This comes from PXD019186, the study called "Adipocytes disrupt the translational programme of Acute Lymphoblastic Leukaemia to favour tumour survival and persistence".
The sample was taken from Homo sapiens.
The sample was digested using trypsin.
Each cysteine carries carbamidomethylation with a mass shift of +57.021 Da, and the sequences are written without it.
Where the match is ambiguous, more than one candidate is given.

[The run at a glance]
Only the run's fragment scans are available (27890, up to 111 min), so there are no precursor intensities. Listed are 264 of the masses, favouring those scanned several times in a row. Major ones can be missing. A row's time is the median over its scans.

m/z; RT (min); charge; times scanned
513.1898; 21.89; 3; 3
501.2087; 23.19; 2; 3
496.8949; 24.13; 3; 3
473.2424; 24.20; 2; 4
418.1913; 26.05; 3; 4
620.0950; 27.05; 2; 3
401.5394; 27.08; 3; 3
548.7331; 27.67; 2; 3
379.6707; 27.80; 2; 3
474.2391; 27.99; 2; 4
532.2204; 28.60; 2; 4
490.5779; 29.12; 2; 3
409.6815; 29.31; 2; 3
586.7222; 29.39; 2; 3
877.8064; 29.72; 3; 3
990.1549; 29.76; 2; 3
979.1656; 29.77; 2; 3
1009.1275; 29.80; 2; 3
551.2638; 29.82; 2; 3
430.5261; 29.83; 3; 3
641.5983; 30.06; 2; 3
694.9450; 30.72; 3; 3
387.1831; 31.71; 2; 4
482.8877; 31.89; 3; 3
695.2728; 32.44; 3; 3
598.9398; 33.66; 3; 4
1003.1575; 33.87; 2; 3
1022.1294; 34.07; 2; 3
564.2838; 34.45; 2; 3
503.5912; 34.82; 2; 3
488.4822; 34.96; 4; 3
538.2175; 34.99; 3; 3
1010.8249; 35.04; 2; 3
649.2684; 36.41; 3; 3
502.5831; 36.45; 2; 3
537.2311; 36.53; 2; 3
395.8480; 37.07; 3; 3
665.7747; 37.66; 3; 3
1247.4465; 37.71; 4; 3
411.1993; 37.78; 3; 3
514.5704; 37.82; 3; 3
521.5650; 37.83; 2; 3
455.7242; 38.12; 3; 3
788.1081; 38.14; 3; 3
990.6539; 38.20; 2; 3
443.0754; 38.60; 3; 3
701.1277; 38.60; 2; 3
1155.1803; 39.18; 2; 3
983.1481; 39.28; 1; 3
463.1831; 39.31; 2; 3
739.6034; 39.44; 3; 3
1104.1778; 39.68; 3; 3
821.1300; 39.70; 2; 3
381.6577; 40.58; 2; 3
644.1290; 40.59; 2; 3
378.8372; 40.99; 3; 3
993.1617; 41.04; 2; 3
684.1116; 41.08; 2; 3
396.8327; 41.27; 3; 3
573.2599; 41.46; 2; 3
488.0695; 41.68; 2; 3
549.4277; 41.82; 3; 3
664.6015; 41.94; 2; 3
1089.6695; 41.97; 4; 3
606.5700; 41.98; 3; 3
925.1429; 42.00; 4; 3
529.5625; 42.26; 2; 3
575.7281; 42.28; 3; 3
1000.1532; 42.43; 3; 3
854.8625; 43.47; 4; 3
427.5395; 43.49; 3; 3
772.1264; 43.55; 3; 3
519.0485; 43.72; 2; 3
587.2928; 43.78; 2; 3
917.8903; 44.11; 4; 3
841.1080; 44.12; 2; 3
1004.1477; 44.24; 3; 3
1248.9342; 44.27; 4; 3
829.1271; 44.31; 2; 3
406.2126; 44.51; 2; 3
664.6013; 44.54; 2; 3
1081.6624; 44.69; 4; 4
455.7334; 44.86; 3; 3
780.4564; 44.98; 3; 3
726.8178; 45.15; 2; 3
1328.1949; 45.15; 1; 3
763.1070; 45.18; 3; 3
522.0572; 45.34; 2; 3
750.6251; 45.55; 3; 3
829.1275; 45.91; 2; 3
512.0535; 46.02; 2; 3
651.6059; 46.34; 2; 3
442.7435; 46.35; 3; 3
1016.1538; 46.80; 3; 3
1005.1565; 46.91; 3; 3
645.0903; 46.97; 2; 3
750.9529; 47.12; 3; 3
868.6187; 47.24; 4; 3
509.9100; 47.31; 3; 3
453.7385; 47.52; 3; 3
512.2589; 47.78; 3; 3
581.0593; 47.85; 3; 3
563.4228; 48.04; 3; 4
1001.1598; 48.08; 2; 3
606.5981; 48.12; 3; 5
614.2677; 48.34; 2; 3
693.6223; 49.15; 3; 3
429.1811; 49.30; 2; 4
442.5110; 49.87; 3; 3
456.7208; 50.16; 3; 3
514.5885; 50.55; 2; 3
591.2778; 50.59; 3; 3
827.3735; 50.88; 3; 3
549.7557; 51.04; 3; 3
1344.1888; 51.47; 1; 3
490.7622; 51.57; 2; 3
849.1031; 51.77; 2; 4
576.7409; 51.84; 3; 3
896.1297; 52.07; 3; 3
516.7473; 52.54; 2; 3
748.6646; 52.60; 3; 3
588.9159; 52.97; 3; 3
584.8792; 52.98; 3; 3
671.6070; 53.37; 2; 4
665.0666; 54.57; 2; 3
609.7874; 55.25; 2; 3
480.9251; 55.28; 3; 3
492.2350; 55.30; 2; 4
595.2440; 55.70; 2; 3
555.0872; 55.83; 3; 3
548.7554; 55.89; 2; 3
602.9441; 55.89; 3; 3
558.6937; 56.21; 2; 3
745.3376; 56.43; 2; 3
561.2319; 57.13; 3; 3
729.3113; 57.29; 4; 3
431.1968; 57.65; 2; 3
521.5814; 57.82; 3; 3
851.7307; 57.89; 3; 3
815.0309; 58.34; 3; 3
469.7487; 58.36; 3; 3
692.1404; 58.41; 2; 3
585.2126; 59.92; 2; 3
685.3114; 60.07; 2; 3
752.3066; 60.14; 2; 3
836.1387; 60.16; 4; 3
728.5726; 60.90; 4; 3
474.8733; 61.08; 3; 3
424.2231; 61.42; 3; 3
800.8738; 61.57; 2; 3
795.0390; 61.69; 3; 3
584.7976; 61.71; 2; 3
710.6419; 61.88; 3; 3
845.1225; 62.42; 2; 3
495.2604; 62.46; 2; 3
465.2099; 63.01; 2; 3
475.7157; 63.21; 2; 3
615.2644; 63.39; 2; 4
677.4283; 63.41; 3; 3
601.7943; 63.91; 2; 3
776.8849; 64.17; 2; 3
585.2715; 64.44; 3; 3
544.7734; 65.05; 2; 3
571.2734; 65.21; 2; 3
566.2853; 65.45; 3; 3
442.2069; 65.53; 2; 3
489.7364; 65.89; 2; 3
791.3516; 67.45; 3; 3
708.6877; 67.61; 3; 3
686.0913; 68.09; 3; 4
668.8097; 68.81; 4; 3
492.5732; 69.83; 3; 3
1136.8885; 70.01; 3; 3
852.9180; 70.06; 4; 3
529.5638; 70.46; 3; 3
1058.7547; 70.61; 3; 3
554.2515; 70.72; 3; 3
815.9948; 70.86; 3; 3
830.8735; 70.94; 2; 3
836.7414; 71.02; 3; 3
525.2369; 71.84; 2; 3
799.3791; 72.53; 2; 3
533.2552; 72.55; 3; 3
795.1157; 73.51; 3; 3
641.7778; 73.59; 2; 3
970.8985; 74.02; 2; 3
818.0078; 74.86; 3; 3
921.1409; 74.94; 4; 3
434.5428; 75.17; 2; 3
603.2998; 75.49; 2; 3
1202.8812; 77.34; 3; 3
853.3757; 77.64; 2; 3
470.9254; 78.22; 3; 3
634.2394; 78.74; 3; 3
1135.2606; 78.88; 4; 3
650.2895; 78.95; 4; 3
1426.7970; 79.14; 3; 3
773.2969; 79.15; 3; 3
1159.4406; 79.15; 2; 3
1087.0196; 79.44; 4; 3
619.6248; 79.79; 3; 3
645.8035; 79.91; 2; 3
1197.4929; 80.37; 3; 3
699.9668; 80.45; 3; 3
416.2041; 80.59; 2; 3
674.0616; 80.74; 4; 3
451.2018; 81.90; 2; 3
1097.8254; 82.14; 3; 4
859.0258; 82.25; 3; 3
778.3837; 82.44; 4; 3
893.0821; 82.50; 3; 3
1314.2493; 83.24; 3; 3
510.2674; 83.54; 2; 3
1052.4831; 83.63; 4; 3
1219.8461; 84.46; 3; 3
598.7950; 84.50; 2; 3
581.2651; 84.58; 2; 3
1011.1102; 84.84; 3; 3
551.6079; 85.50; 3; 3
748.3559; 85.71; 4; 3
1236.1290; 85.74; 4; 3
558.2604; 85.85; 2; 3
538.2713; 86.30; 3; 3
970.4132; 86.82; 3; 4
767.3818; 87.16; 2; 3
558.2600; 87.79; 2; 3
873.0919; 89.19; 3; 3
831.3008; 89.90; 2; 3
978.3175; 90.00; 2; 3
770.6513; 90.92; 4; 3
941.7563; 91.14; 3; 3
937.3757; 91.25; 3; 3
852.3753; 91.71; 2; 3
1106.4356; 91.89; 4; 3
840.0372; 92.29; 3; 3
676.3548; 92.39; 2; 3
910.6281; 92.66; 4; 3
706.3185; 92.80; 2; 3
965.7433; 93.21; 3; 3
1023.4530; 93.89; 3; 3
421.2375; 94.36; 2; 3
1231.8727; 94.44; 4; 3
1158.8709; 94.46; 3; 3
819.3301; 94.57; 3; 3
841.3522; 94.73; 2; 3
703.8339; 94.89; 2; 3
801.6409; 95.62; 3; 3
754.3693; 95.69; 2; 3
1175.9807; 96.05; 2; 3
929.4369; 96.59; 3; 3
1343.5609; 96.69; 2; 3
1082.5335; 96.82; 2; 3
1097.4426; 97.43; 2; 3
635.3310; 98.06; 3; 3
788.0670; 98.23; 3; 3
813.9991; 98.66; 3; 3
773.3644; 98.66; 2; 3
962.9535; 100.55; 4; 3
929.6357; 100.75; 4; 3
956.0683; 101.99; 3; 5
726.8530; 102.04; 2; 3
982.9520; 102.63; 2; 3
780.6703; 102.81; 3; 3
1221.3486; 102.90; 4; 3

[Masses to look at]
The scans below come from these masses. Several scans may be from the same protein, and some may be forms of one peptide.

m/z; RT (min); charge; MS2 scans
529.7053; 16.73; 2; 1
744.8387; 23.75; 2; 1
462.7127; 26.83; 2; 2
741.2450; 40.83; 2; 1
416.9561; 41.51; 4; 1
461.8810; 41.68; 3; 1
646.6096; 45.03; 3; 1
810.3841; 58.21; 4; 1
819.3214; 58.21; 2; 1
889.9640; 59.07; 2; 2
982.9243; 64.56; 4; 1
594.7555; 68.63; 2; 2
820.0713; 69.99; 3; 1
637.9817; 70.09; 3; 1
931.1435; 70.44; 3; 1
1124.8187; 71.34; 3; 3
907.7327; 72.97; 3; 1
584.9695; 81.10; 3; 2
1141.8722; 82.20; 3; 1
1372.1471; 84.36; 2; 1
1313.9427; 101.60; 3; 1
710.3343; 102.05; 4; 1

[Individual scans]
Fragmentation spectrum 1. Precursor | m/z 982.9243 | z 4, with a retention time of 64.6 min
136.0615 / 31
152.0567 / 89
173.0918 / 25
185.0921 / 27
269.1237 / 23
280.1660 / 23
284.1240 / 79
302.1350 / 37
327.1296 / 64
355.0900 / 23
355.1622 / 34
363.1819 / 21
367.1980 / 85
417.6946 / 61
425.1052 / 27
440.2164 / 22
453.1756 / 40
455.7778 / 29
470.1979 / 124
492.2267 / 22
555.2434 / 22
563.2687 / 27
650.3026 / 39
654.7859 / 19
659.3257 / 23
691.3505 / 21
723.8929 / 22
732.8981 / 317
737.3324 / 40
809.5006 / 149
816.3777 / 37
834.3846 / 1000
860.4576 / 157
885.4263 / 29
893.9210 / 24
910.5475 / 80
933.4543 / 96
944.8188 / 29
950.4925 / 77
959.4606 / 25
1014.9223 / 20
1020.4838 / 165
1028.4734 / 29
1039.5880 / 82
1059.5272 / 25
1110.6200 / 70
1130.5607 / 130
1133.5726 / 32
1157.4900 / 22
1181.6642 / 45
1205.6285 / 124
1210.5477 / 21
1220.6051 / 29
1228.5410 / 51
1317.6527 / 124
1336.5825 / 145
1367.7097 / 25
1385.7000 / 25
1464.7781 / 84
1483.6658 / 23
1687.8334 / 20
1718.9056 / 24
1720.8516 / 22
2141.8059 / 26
Proposed sequence: AETASQSQRS[Phospho]PISDNSGCDAPGNSNPSLSVPSSAESEK [70%]; AETASQSQRSPISDNS[Phospho]GCDAPGNSNPSLSVPSSAESEK [5%]; AETASQSQRSPIS[Phospho]DNSGCDAPGNSNPSLSVPSSAESEK [5%]
Protein: Protein SCAF11 (SCAF11, Q99590), if the peptide is right
Peak annotations, taking the likeliest candidate: 173.09 (a2) | 185.09 (internal PS) | 269.12 (internal PGN) | 284.12 (b3-H2O) | 302.14 (b3) | 355.16 (b4-H2O) | 363.18 (y3) | 417.69 (y8^2+) | 470.20 (internal PGNSN) | 492.23 (y4) | 563.27 (y5) | 650.30 (y6) | 659.33 (y13^2+) | 737.33 (y7) | 816.38 (y8-H2O) | 834.38 (y8) | 885.43 (y18-NH3^2+) | 893.92 (y18^2+) | 933.45 (y9) | 959.46 (b9) | 1020.48 (y10) | 1028.47 (b10-H3PO4) | 1133.57 (y11) | 1220.61 (y12) | 1317.65 (y13) | 1336.58 (b12)

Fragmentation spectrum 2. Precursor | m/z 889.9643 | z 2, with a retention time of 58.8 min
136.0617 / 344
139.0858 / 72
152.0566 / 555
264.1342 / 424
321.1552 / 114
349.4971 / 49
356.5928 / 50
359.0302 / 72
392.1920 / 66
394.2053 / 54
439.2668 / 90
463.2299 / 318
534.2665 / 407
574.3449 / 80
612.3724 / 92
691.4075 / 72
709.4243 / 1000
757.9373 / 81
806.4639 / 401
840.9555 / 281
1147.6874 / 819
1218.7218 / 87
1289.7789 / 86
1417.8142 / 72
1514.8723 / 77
Proposed sequence: none found

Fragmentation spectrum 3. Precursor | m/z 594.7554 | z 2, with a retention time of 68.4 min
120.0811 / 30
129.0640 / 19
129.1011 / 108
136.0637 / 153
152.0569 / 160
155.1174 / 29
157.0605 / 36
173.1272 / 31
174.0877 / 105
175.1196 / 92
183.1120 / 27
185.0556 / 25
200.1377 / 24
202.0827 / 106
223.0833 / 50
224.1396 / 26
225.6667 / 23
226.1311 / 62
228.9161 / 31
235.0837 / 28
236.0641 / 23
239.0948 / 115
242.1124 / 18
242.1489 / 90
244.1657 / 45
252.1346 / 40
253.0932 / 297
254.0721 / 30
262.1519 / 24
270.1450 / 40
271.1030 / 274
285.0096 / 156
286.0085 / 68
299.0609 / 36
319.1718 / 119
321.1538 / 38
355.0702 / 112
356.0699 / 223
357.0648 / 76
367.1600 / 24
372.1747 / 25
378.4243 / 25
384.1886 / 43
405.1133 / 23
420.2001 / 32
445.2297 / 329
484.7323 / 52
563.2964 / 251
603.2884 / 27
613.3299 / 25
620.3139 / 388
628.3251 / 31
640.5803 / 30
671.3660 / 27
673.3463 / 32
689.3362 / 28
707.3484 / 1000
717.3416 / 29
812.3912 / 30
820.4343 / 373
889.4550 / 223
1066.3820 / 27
Proposed sequence: NSS[Phospho]ISGPFGSR [99%]
Protein: Periodic tryptophan protein 1 homolog (PWP1, Q13610)
Peak annotations: 120.08 (F immonium) | 174.09 (a2) | 175.12 (y1) | 185.06 (b2-NH3) | 202.08 (b2) | 242.11 (internal SGP) | 262.15 (y2) | 271.10 (b3-H3PO4) | 319.17 (y3) | 384.19 (b4-H3PO4) | 445.23 (y9-H3PO4^2+) | 563.30 (y5) | 603.29 (y6-NH3) | 620.31 (y6) | 689.34 (y7-H2O) | 707.35 (y7) | 820.43 (y8) | 889.46 (y9-H3PO4)

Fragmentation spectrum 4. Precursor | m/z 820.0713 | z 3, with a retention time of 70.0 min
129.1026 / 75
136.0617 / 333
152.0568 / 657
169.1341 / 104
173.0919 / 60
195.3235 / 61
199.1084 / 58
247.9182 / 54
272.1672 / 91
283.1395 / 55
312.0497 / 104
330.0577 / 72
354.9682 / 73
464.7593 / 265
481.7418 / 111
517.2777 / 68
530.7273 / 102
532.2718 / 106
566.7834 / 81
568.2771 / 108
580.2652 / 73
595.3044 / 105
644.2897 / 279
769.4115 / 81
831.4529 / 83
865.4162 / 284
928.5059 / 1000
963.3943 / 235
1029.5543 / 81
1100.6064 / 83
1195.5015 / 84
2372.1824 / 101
Proposed sequence: NS[Phospho]VERPAEPVAGAATPSLVEQQK [99%]
Protein: Death-inducer obliterator 1 (DIDO1, Q9BTC0)
Peak annotations: 129.10 (y1-H2O) | 173.09 (internal AT) | 199.11 (internal TP) | 283.14 (b3-H3PO4) | 464.76 (y8^2+) | 481.74 (b9-H3PO4^2+) | 530.73 (b9^2+) | 532.27 (y4) | 566.78 (b11-H3PO4^2+) | 568.28 (b5-H3PO4) | 580.27 (b10^2+) | 595.30 (b12-H3PO4^2+) | 644.29 (b12^2+) | 831.45 (y7) | 865.42 (b8-H3PO4) | 928.51 (y8) | 963.39 (b8) | 1029.55 (y9) | 1100.61 (y10)

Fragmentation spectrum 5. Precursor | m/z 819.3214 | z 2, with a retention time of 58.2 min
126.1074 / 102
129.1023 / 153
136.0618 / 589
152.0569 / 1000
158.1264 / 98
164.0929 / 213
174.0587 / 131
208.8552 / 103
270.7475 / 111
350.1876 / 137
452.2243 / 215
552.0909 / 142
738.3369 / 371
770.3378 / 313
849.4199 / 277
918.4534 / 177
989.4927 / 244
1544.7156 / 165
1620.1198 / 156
Proposed sequence: [Acetyl]-METM[Oxidation]AS[Phospho]PGKDNYR [90%]
Protein: Importin subunit alpha-7 (KPNA6, O60684)
Peak annotations: 174.06 (b1) | 452.22 (y3) | 770.34 (precursor-H3PO4^2+) | 849.42 (y7) | 918.45 (y8-H3PO4) | 989.49 (y9-H3PO4)

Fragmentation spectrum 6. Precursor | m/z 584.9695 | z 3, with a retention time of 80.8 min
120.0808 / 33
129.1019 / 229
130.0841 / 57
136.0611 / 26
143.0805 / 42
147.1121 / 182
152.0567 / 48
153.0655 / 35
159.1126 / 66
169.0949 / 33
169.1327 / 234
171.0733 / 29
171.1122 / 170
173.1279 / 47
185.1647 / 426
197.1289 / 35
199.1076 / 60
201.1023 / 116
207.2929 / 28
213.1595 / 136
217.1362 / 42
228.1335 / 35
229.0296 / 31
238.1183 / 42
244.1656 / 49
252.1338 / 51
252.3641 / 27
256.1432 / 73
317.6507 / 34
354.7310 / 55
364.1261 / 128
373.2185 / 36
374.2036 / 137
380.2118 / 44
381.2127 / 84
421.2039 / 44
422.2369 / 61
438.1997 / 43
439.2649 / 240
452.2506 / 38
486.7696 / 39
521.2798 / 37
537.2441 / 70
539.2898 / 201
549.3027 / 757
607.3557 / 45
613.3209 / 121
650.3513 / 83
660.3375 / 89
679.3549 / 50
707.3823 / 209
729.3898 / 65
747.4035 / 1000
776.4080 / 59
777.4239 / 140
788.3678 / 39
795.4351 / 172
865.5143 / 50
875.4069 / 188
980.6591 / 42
Proposed sequence: KQS[Phospho]LPATSIPTPASFK [99%]
Protein: E3 SUMO-protein ligase RanBP2 (RANBP2, P49792)
Peak annotations: 120.08 (b2-H2O^2+) | 129.10 (y1-H2O) | 130.08 (y1-NH3) | 147.11 (y1) | 171.11 (internal PT-CO) | 199.11 (internal PT) | 317.65 (b5^2+) | 374.20 (y7^2+) | 381.21 (y3) | 422.24 (y8-NH3^2+) | 438.20 (b8-H2O^2+) | 439.26 (b4-H3PO4) | 452.25 (y4) | 537.24 (b4) | 549.30 (y5) | 607.36 (b6-H3PO4) | 650.35 (y6) | 729.39 (y7-H2O) | 747.40 (y7) | 788.37 (b7-H2O) | 795.44 (b8-H3PO4) | 875.41 (b8-H2O)

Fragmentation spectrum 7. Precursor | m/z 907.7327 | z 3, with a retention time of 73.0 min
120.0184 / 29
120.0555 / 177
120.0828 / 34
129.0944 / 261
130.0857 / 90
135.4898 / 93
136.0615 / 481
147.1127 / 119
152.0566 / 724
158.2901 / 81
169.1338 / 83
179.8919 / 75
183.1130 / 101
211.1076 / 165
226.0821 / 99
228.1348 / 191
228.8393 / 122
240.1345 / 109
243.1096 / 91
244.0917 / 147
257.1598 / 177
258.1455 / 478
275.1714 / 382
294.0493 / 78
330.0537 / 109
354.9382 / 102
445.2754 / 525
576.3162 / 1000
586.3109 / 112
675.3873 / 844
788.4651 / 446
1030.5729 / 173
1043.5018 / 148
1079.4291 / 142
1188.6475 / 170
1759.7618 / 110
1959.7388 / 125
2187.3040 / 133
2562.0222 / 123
Proposed sequence: LNES[Phospho]DEQHQENEGTNQLVMGIQK [90%]
Protein: Transcription initiation factor TFIID subunit 7 (TAF7, Q15545)
Peak annotations: 130.09 (y1-NH3) | 147.11 (y1) | 211.11 (b2-NH3) | 226.08 (internal NE-H2O) | 228.13 (b2) | 243.11 (internal NQ) | 244.09 (internal NE) | 257.16 (y2-H2O) | 258.15 (y2-NH3) | 275.17 (y2) | 445.28 (y4) | 576.32 (y5) | 586.31 (y11-NH3^2+) | 675.39 (y6) | 788.47 (y7) | 1030.57 (y9) | 1188.65 (y11)

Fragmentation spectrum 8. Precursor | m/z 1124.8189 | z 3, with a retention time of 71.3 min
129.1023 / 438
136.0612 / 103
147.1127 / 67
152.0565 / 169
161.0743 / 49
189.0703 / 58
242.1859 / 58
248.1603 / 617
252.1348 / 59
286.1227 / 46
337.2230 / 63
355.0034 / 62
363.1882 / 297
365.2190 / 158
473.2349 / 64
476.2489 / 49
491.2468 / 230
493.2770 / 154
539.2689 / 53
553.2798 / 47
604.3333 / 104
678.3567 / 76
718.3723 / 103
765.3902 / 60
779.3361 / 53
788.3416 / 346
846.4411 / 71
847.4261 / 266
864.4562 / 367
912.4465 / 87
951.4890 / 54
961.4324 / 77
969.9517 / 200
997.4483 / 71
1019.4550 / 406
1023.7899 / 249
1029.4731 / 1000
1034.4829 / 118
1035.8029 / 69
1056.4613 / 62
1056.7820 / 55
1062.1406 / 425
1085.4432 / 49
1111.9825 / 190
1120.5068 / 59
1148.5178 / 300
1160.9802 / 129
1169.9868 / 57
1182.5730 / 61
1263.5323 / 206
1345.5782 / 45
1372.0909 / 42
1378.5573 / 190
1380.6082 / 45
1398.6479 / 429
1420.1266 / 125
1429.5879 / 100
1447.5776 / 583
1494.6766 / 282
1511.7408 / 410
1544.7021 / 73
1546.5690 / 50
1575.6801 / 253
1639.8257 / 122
Proposed sequence: GMPPGLQGQSVSSGSSEIKS[Phospho]DDEGDENLQDTK [98%]
Protein: Transcription factor 4 (TCF4, P15884)
Peak annotations: 129.10 (y1-H2O) | 147.11 (y1) | 161.07 (a2) | 189.07 (b2) | 242.19 (internal IK) | 248.16 (y2) | 252.13 (internal PPG) | 286.12 (b3) | 363.19 (y3) | 365.22 (internal PPGL) | 473.23 (y4-H2O) | 491.25 (y4) | 493.28 (internal PPGLQ) | 553.28 (b6) | 604.33 (y5) | 718.37 (y6) | 788.34 (y14-H3PO4^2+) | 847.43 (y7) | 1019.46 (y9) | 1111.98 (y21-H3PO4^2+) | 1148.52 (y10) | 1160.98 (y21^2+) | 1263.53 (y11) | 1378.56 (y12) | 1447.58 (y13-H3PO4) | 1575.68 (y14-H3PO4)

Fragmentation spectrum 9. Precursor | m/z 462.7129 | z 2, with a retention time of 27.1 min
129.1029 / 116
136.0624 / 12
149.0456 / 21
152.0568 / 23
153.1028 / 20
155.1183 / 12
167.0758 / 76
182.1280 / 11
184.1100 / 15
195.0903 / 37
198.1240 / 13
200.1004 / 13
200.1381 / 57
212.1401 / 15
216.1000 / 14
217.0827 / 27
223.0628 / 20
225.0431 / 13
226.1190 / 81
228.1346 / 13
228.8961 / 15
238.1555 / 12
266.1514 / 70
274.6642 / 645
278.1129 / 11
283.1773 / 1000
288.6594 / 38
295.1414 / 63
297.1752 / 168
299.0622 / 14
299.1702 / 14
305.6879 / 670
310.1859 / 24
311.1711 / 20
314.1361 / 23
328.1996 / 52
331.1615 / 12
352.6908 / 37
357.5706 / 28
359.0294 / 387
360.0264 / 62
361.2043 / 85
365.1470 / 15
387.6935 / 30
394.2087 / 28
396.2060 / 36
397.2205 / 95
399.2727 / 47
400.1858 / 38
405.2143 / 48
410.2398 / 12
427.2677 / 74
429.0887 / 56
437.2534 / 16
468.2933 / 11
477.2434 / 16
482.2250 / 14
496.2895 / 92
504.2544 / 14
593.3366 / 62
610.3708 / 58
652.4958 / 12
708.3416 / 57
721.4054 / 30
Proposed sequence: KAQVS[Phospho]PQS [99%]
Protein: Serine/arginine repetitive matrix protein 1 (SRRM1, Q8IYB3)
Peak annotations: 182.13 (b2-H2O) | 200.14 (b2) | 216.10 (y2-H2O) | 217.08 (y2-NH3) | 297.18 (b6-H3PO4^2+) | 310.19 (b3-H2O) | 311.17 (b3-NH3) | 314.14 (y3-NH3) | 328.20 (b3) | 331.16 (y3) | 361.20 (b7-H3PO4^2+) | 399.27 (a4) | 400.19 (y4-H3PO4) | 410.24 (b4-NH3) | 427.27 (b4) | 496.29 (b5-H3PO4) | 593.34 (b6-H3PO4) | 721.41 (b7-H3PO4)

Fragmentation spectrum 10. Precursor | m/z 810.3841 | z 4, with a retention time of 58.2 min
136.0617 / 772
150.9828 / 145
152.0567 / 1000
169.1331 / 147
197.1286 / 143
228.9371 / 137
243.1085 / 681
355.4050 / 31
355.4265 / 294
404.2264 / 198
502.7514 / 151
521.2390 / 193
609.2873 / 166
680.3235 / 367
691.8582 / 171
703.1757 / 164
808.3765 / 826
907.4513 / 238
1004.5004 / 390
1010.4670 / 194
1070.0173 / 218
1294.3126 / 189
Proposed sequence: GGQVSLTVHGTQQVHS[Phospho]PPEQSPVQANSSSSK [35%]; GGQVS[Phospho]LTVHGTQQVHSPPEQSPVQANSSSSK [10%]; GGQVSLTVHGTQQVHSPPEQS[Phospho]PVQANSSSSK [5%]
Protein: MHC class II regulatory factor RFX1 (RFX1, P22670), if the peptide is right
Peak annotations, taking the likeliest candidate: 169.13 (internal PV-CO) | 197.13 (internal PV) | 243.11 (b3) | 502.75 (y10^2+) | 609.29 (y6) | 680.32 (y7) | 808.38 (y8) | 907.45 (y9) | 1004.50 (y10) | 1010.47 (b19^2+)

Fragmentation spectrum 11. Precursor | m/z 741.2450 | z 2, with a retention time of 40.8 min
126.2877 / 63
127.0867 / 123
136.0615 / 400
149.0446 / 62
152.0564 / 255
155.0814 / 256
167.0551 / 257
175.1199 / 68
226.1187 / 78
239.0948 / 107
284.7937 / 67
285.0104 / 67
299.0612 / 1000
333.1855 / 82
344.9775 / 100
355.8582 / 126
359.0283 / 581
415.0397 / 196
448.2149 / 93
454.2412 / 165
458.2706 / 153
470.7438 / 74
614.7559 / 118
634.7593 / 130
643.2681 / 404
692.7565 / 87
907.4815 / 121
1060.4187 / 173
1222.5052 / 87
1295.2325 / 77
Proposed sequence: GPAS[Phospho]DS[Phospho]ETEDASR [40%]; GPAS[Phospho]DSET[Phospho]EDASR [25%]; GPASDS[Phospho]ET[Phospho]EDASR [25%]
Protein: Protein IWS1 homolog (IWS1, Q96ST2)
Peak annotations, taking the likeliest candidate: 127.09 (a2) | 155.08 (b2) | 175.12 (y1) | 226.12 (b3) | 333.19 (y3) | 448.21 (y4)

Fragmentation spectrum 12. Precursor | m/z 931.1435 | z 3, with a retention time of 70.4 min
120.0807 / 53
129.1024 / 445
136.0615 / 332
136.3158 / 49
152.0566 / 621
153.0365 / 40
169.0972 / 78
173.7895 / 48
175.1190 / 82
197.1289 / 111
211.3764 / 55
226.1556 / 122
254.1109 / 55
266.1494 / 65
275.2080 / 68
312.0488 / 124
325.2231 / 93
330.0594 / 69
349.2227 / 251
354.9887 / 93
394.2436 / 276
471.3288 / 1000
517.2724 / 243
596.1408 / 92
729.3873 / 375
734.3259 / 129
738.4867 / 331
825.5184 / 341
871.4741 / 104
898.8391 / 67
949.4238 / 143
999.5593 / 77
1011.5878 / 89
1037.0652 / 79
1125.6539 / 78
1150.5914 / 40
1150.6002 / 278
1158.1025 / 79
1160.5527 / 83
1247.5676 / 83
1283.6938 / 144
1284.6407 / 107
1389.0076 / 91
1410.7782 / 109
Proposed sequence: KPPAPPSPVQSQS[Phospho]PSTNWSPAVPVKK [60%]; KPPAPPSPVQS[Phospho]QSPSTNWSPAVPVKK [20%]; KPPAPPS[Phospho]PVQSQSPSTNWSPAVPVKK [5%]
Protein: Serine/arginine repetitive matrix protein 1 (SRRM1, Q8IYB3)
Peak annotations, taking the likeliest candidate: 129.10 (y1-H2O) | 226.16 (b2) | 266.15 (internal PPA) | 275.21 (y2) | 325.22 (internal PVK) | 394.24 (b4) | 471.33 (y4) | 738.49 (y7) | 825.52 (y8) | 999.56 (b10) | 1011.59 (y9) | 1125.65 (y10) | 1150.60 (y22-H3PO4^2+) | 1283.69 (b13-H3PO4) | 1410.78 (y13)

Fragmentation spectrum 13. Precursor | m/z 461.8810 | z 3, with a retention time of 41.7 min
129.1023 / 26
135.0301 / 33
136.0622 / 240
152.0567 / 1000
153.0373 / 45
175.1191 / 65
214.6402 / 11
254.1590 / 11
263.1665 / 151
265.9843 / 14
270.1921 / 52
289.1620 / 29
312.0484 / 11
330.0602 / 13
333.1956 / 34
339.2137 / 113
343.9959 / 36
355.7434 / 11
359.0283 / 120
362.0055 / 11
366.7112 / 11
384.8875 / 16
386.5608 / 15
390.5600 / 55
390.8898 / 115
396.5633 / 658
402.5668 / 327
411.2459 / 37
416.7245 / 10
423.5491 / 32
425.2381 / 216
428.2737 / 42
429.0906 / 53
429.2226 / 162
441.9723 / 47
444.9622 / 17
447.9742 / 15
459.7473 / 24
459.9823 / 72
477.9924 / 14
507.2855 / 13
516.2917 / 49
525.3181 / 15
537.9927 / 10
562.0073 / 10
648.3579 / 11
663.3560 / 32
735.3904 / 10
Proposed sequence: RLS[Phospho]PSAS[Phospho]PPRR [90%]; RLS[Phospho]PS[Phospho]ASPPRR [5%]
Protein: Serine/arginine repetitive matrix protein 1 (SRRM1, Q8IYB3)
Peak annotations, taking the likeliest candidate: 175.12 (y1) | 214.64 (y3^2+) | 263.17 (y4^2+) | 270.19 (b2) | 333.20 (y6-H3PO4^2+) | 339.21 (b3-H3PO4) | 411.25 (y3-NH3) | 425.24 (y8-H3PO4^2+) | 428.27 (y3) | 429.22 (precursor-H3PO4^3+)

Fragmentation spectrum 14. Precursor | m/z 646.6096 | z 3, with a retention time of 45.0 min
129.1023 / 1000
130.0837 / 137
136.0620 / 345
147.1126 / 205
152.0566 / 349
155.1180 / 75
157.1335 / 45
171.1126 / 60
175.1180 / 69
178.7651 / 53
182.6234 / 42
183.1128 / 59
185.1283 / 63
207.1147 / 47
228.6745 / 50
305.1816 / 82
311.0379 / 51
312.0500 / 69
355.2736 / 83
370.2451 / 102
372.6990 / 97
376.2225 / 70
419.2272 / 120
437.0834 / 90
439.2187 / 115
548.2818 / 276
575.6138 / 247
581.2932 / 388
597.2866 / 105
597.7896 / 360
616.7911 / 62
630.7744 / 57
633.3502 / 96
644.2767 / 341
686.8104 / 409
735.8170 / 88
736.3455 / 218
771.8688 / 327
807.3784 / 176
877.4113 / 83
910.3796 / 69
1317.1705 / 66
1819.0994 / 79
Proposed sequence: KAAVLS[Phospho]DS[Phospho]EDEEKASAK [90%]
Protein: Protein IWS1 homolog (IWS1, Q96ST2)
Peak annotations: 129.10 (y1-H2O) | 130.08 (y1-NH3) | 147.11 (y1) | 183.11 (b2-NH3) | 305.18 (y3) | 370.25 (b4) | 372.70 (y7-H2O^2+) | 376.22 (y4) | 439.22 (y8^2+) | 633.35 (y6) | 735.82 (y13-H3PO4^2+) | 877.41 (y8)

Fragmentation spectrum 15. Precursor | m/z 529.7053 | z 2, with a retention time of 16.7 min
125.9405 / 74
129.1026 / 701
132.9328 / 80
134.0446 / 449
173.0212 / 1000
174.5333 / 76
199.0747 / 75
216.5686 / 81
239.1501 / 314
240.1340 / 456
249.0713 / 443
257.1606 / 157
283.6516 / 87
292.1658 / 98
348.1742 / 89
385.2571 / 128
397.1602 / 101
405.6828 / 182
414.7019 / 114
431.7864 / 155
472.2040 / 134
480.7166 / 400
Proposed sequence: KQKT[Phospho]DEDD [99%]
Protein: Prothymosin alpha (PTMA, P06454)
Peak annotations: 134.04 (y1) | 239.15 (b2-H2O) | 240.13 (b2-NH3) | 249.07 (y2) | 257.16 (b2) | 292.17 (b5-H3PO4^2+) | 385.26 (b3) | 397.16 (b6-NH3^2+) | 480.72 (precursor-H3PO4^2+)

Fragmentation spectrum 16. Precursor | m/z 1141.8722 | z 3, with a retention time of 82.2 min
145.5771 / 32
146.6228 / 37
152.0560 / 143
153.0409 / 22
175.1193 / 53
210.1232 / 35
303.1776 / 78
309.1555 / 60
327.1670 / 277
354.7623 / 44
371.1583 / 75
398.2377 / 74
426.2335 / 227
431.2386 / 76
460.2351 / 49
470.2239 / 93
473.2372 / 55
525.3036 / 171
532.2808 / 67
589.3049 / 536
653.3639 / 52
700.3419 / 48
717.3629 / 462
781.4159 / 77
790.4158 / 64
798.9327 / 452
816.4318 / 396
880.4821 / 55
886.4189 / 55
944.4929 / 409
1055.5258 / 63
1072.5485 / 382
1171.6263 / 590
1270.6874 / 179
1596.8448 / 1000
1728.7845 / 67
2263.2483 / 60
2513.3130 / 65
Proposed sequence: ASETVSEAS[Phospho]PGSTASQTGVPTQVVQQVQGTQQR [50%]; ASETVS[Phospho]EASPGSTASQTGVPTQVVQQVQGTQQR [10%]; AS[Phospho]ETVSEASPGSTASQTGVPTQVVQQVQGTQQR [5%]; ASET[Phospho]VSEASPGSTASQTGVPTQVVQQVQGTQQR [5%]
Protein: MHC class II regulatory factor RFX1 (RFX1, P22670), if the peptide is right
Peak annotations, taking the likeliest candidate: 175.12 (y1) | 303.18 (y2) | 309.16 (internal PTQ-H2O) | 327.17 (internal PTQ) | 371.16 (b4-H2O) | 426.23 (internal VPTQ) | 431.24 (y3) | 470.22 (b5-H2O) | 525.30 (internal PTQVV) | 532.28 (y4) | 589.30 (y5) | 653.36 (internal PTQVVQ) | 700.34 (y6-NH3) | 717.36 (y6) | 790.42 (y14-NH3^2+) | 798.93 (y14^2+) | 816.43 (y7) | 944.49 (y8) | 1055.53 (y9-NH3) | 1072.55 (y9) | 1171.63 (y10) | 1270.69 (y11) | 1596.84 (y14)

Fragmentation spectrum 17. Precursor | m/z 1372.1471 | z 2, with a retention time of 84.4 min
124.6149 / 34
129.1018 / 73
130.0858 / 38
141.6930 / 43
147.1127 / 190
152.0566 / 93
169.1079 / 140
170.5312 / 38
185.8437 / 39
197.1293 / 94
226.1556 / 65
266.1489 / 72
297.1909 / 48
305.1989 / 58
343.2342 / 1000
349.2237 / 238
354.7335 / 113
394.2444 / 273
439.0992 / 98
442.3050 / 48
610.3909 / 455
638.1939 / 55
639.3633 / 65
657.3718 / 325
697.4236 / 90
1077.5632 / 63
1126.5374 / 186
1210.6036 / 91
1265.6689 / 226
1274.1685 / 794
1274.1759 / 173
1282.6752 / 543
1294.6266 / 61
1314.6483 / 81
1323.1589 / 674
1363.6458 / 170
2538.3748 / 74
Proposed sequence: KPPAPPS[Phospho]PVQSQS[Phospho]PSTNWSPAVPVK [80%]; KPPAPPS[Phospho]PVQS[Phospho]QSPSTNWSPAVPVK [5%]
Protein: Serine/arginine repetitive matrix protein 1 (SRRM1, Q8IYB3)
Peak annotations, taking the likeliest candidate: 129.10 (y1-H2O) | 130.09 (y1-NH3) | 147.11 (y1) | 197.13 (internal PV) | 226.16 (b2) | 266.15 (internal PPA) | 305.20 (b3-H2O) | 343.23 (y3) | 394.24 (b4) | 442.31 (y4) | 610.39 (y6) | 657.37 (b7-H3PO4) | 697.42 (y7) | 1126.54 (y21-H3PO4^2+) | 1282.68 (y12) | 1294.63 (b12) | 1323.16 (precursor-H3PO4^2+) | 1363.65 (precursor-NH3^2+)

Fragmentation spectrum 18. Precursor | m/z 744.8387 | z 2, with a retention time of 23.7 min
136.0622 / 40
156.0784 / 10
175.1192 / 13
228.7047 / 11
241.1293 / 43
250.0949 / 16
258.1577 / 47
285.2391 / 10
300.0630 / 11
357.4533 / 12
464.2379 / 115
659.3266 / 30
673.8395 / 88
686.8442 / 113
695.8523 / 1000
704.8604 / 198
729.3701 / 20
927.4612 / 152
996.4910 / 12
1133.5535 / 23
Proposed sequence: TRHS[Phospho]PTPQQSNR [85%]
Protein: Serine/arginine repetitive matrix protein 1 (SRRM1, Q8IYB3)
Peak annotations: 175.12 (y1) | 241.13 (b2-NH3) | 258.16 (b2) | 464.24 (y8^2+) | 695.85 (precursor-H3PO4^2+) | 729.37 (y6) | 927.46 (y8) | 996.49 (y9-H3PO4) | 1133.55 (y10-H3PO4)

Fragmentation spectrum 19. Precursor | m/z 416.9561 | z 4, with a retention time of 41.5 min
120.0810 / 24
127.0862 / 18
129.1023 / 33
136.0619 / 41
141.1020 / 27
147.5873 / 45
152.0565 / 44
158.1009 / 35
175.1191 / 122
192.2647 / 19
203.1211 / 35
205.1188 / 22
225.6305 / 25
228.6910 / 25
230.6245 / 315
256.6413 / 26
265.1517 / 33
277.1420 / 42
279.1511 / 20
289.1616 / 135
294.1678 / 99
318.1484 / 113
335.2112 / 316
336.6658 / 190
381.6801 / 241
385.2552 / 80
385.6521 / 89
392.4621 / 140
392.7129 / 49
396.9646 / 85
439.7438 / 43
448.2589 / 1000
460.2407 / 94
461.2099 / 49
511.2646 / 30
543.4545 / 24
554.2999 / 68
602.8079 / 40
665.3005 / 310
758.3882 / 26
Proposed sequence: HRPS[Phospho]PDPEQRPLR [99%]
Protein: Transcription factor ETV6 (ETV6, P41212)
Peak annotations: 147.59 (b2^2+) | 175.12 (y1) | 230.62 (b4-H3PO4^2+) | 277.14 (b2-NH3) | 279.15 (b5-H3PO4^2+) | 294.17 (b2) | 335.21 (y5^2+) | 336.67 (b6-H3PO4^2+) | 385.26 (y3) | 385.65 (b6^2+) | 392.46 (precursor-H3PO4^4+) | 392.71 (precursor-H3PO4^4+ 13C) | 439.74 (y7-NH3^2+) | 448.26 (y7^2+) | 460.24 (b4-H3PO4) | 511.26 (internal PEQR) | 554.30 (y9^2+)

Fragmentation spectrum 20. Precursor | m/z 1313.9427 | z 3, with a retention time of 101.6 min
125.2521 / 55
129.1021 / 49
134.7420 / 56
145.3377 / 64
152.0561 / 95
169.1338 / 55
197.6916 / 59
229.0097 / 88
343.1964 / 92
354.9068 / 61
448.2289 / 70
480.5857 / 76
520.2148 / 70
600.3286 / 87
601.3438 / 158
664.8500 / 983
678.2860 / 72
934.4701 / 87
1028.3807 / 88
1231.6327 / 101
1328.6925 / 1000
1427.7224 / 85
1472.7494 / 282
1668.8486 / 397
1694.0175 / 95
Proposed sequence: ALASIYS[Phospho]PDHTNNSFSSNPSTPVGSPPSLSAGTAVWSR [25%]; ALASIYSPDHTNNSFSS[Phospho]NPSTPVGSPPSLSAGTAVWSR [5%]; ALASIYSPDHTNNS[Phospho]FSSNPSTPVGSPPSLSAGTAVWSR [5%]; ALASIYSPDHTNNSFS[Phospho]SNPSTPVGSPPSLSAGTAVWSR [5%]
Protein: Transcription factor 4 (TCF4, P15884), if the peptide is right
Peak annotations, taking the likeliest candidate: 343.20 (b4) | 448.23 (y3) | 600.33 (y5-H2O) | 664.85 (y13^2+) | 934.47 (y9) | 1231.63 (y12) | 1328.69 (y13) | 1472.75 (y15)

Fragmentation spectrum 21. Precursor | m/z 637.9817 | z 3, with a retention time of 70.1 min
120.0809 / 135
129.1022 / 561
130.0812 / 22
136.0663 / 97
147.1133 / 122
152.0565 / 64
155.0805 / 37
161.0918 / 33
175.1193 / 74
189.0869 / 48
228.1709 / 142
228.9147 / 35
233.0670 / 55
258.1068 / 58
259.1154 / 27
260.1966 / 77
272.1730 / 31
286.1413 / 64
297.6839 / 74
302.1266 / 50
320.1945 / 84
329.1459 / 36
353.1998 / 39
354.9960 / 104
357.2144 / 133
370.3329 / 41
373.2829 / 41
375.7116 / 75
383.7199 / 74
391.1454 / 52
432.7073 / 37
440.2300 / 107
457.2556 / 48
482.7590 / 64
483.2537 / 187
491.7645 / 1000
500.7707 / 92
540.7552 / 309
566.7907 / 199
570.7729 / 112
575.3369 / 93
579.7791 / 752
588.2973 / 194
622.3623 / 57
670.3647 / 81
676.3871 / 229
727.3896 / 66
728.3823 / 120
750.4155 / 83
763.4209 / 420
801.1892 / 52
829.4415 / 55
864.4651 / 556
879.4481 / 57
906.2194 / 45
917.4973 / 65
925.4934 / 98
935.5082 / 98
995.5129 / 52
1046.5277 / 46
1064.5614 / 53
Proposed sequence: VKEPS[Phospho]VQEATSTSDILK [99%]
Protein: Serine/arginine repetitive matrix protein 1 (SRRM1, Q8IYB3)
Peak annotations: 129.10 (y1-H2O) | 147.11 (y1) | 228.17 (b2) | 260.20 (y2) | 302.13 (b5-H2O^2+) | 329.15 (internal QEA) | 357.21 (b3) | 373.28 (y3) | 375.71 (b7-H3PO4^2+) | 391.15 (internal STSD) | 440.23 (b8-H3PO4^2+) | 575.34 (y5) | 588.30 (y11-NH3^2+) | 622.36 (b6-H3PO4) | 676.39 (y6) | 750.42 (b7-H3PO4) | 763.42 (y7) | 864.47 (y8) | 879.45 (b8-H3PO4) | 917.50 (y9-H2O) | 935.51 (y9) | 1046.53 (y10-H2O) | 1064.56 (y10)

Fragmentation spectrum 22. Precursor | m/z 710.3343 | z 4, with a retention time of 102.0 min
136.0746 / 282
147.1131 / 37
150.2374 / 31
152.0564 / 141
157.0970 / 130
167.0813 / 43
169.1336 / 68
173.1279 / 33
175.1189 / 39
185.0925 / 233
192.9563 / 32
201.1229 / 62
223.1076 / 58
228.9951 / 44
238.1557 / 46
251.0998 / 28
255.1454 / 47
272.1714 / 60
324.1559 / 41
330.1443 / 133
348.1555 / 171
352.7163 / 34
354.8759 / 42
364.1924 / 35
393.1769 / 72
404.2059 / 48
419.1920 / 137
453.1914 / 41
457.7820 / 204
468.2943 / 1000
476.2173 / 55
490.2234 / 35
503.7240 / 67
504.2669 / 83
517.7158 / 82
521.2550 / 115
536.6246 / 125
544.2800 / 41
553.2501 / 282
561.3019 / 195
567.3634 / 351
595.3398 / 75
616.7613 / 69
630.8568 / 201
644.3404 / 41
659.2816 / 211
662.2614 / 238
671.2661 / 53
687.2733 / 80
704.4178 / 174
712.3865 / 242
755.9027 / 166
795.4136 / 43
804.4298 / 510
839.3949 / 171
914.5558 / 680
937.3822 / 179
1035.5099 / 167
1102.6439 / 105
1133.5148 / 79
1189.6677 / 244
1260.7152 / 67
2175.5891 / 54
Proposed sequence: ISYT[Phospho]PPES[Phospho]PVPSYASSTPLHVPVPR [98%]
Protein: Transcription factor ETV6 (ETV6, P41212)
Peak annotations: 136.07 (Y immonium) | 157.10 (internal PS-CO) | 167.08 (internal PS-H2O) | 173.13 (a2) | 175.12 (y1) | 185.09 (internal PS) | 201.12 (b2) | 255.15 (y2-NH3) | 272.17 (y2) | 324.16 (internal PPE) | 330.14 (internal PSY-H2O) | 348.16 (internal PSY) | 352.72 (y6^2+) | 364.19 (b3) | 419.19 (internal PSYA) | 457.78 (y8^2+) | 468.29 (y4) | 504.27 (y14^3+) | 536.62 (y15^3+) | 544.28 (b5-H3PO4) | 567.36 (y5) | 595.34 (y11^2+) | 630.86 (y12^2+) | 687.27 (internal PPES[Phospho]PV) | 704.42 (y6) | 712.39 (y13^2+) | 755.90 (y14^2+) | 795.41 (y15-H2O^2+) | 804.43 (y15^2+) | 914.56 (y8) | 937.38 (b8-H3PO4) | 1102.64 (y10) | 1189.67 (y11) | 1260.72 (y12)

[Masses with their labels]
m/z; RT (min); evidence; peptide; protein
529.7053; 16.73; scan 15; KQKT[Phospho]DEDD; PTMA
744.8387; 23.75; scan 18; TRHS[Phospho]PTPQQSNR; SRRM1
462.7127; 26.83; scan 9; KAQVS[Phospho]PQS; SRRM1
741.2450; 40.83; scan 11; GPAS[Phospho]DS[Phospho]ETEDASR (site uncertain); IWS1
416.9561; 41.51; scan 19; HRPS[Phospho]PDPEQRPLR; ETV6
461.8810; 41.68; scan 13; RLS[Phospho]PSAS[Phospho]PPRR (site uncertain); SRRM1
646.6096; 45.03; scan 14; KAAVLS[Phospho]DS[Phospho]EDEEKASAK; IWS1
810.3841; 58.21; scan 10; GGQVSLTVHGTQQVHS[Phospho]PPEQSPVQANSSSSK (only a guess); RFX1, if the peptide is right
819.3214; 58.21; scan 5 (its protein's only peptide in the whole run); [Acetyl]-METM[Oxidation]AS[Phospho]PGKDNYR; KPNA6 (rests on one peptide)
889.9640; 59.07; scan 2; unlabelled; -
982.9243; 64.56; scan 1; AETASQSQRS[Phospho]PISDNSGCDAPGNSNPSLSVPSSAESEK (uncertain); SCAF11, if the peptide is right
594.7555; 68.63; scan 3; NSS[Phospho]ISGPFGSR; PWP1
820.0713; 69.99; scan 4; NS[Phospho]VERPAEPVAGAATPSLVEQQK; DIDO1
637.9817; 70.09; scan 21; VKEPS[Phospho]VQEATSTSDILK; SRRM1
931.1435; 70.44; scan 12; KPPAPPSPVQSQS[Phospho]PSTNWSPAVPVKK (site uncertain); SRRM1
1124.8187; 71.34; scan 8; GMPPGLQGQSVSSGSSEIKS[Phospho]DDEGDENLQDTK; TCF4
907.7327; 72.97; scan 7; LNES[Phospho]DEQHQENEGTNQLVMGIQK; TAF7
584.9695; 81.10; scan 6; KQS[Phospho]LPATSIPTPASFK; RANBP2
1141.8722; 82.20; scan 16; ASETVSEAS[Phospho]PGSTASQTGVPTQVVQQVQGTQQR (uncertain); RFX1, if the peptide is right
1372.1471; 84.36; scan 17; KPPAPPS[Phospho]PVQSQS[Phospho]PSTNWSPAVPVK (site uncertain); SRRM1
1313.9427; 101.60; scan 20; ALASIYS[Phospho]PDHTNNSFSSNPSTPVGSPPSLSAGTAVWSR (only a guess); TCF4, if the peptide is right
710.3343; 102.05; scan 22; ISYT[Phospho]PPES[Phospho]PVPSYASSTPLHVPVPR; ETV6

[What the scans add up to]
- Scans 9, 12, 13, 17, 18 and 21: 6 peptides of Serine/arginine repetitive matrix protein 1 (SRRM1, Q8IYB3). These scans cover residues 230-246, 387-397, 411-422, 763-788 and 897-904 of its 904 residues.
- Scans 11 and 14: 2 peptides of Protein IWS1 homolog (IWS1, Q96ST2). These scans cover residues 310-322 and 393-409 of its 819 residues.
- Scans 19 and 22: 2 peptides of Transcription factor ETV6 (ETV6, P41212). These scans cover residues 15-39 and 190-202 of its 452 residues.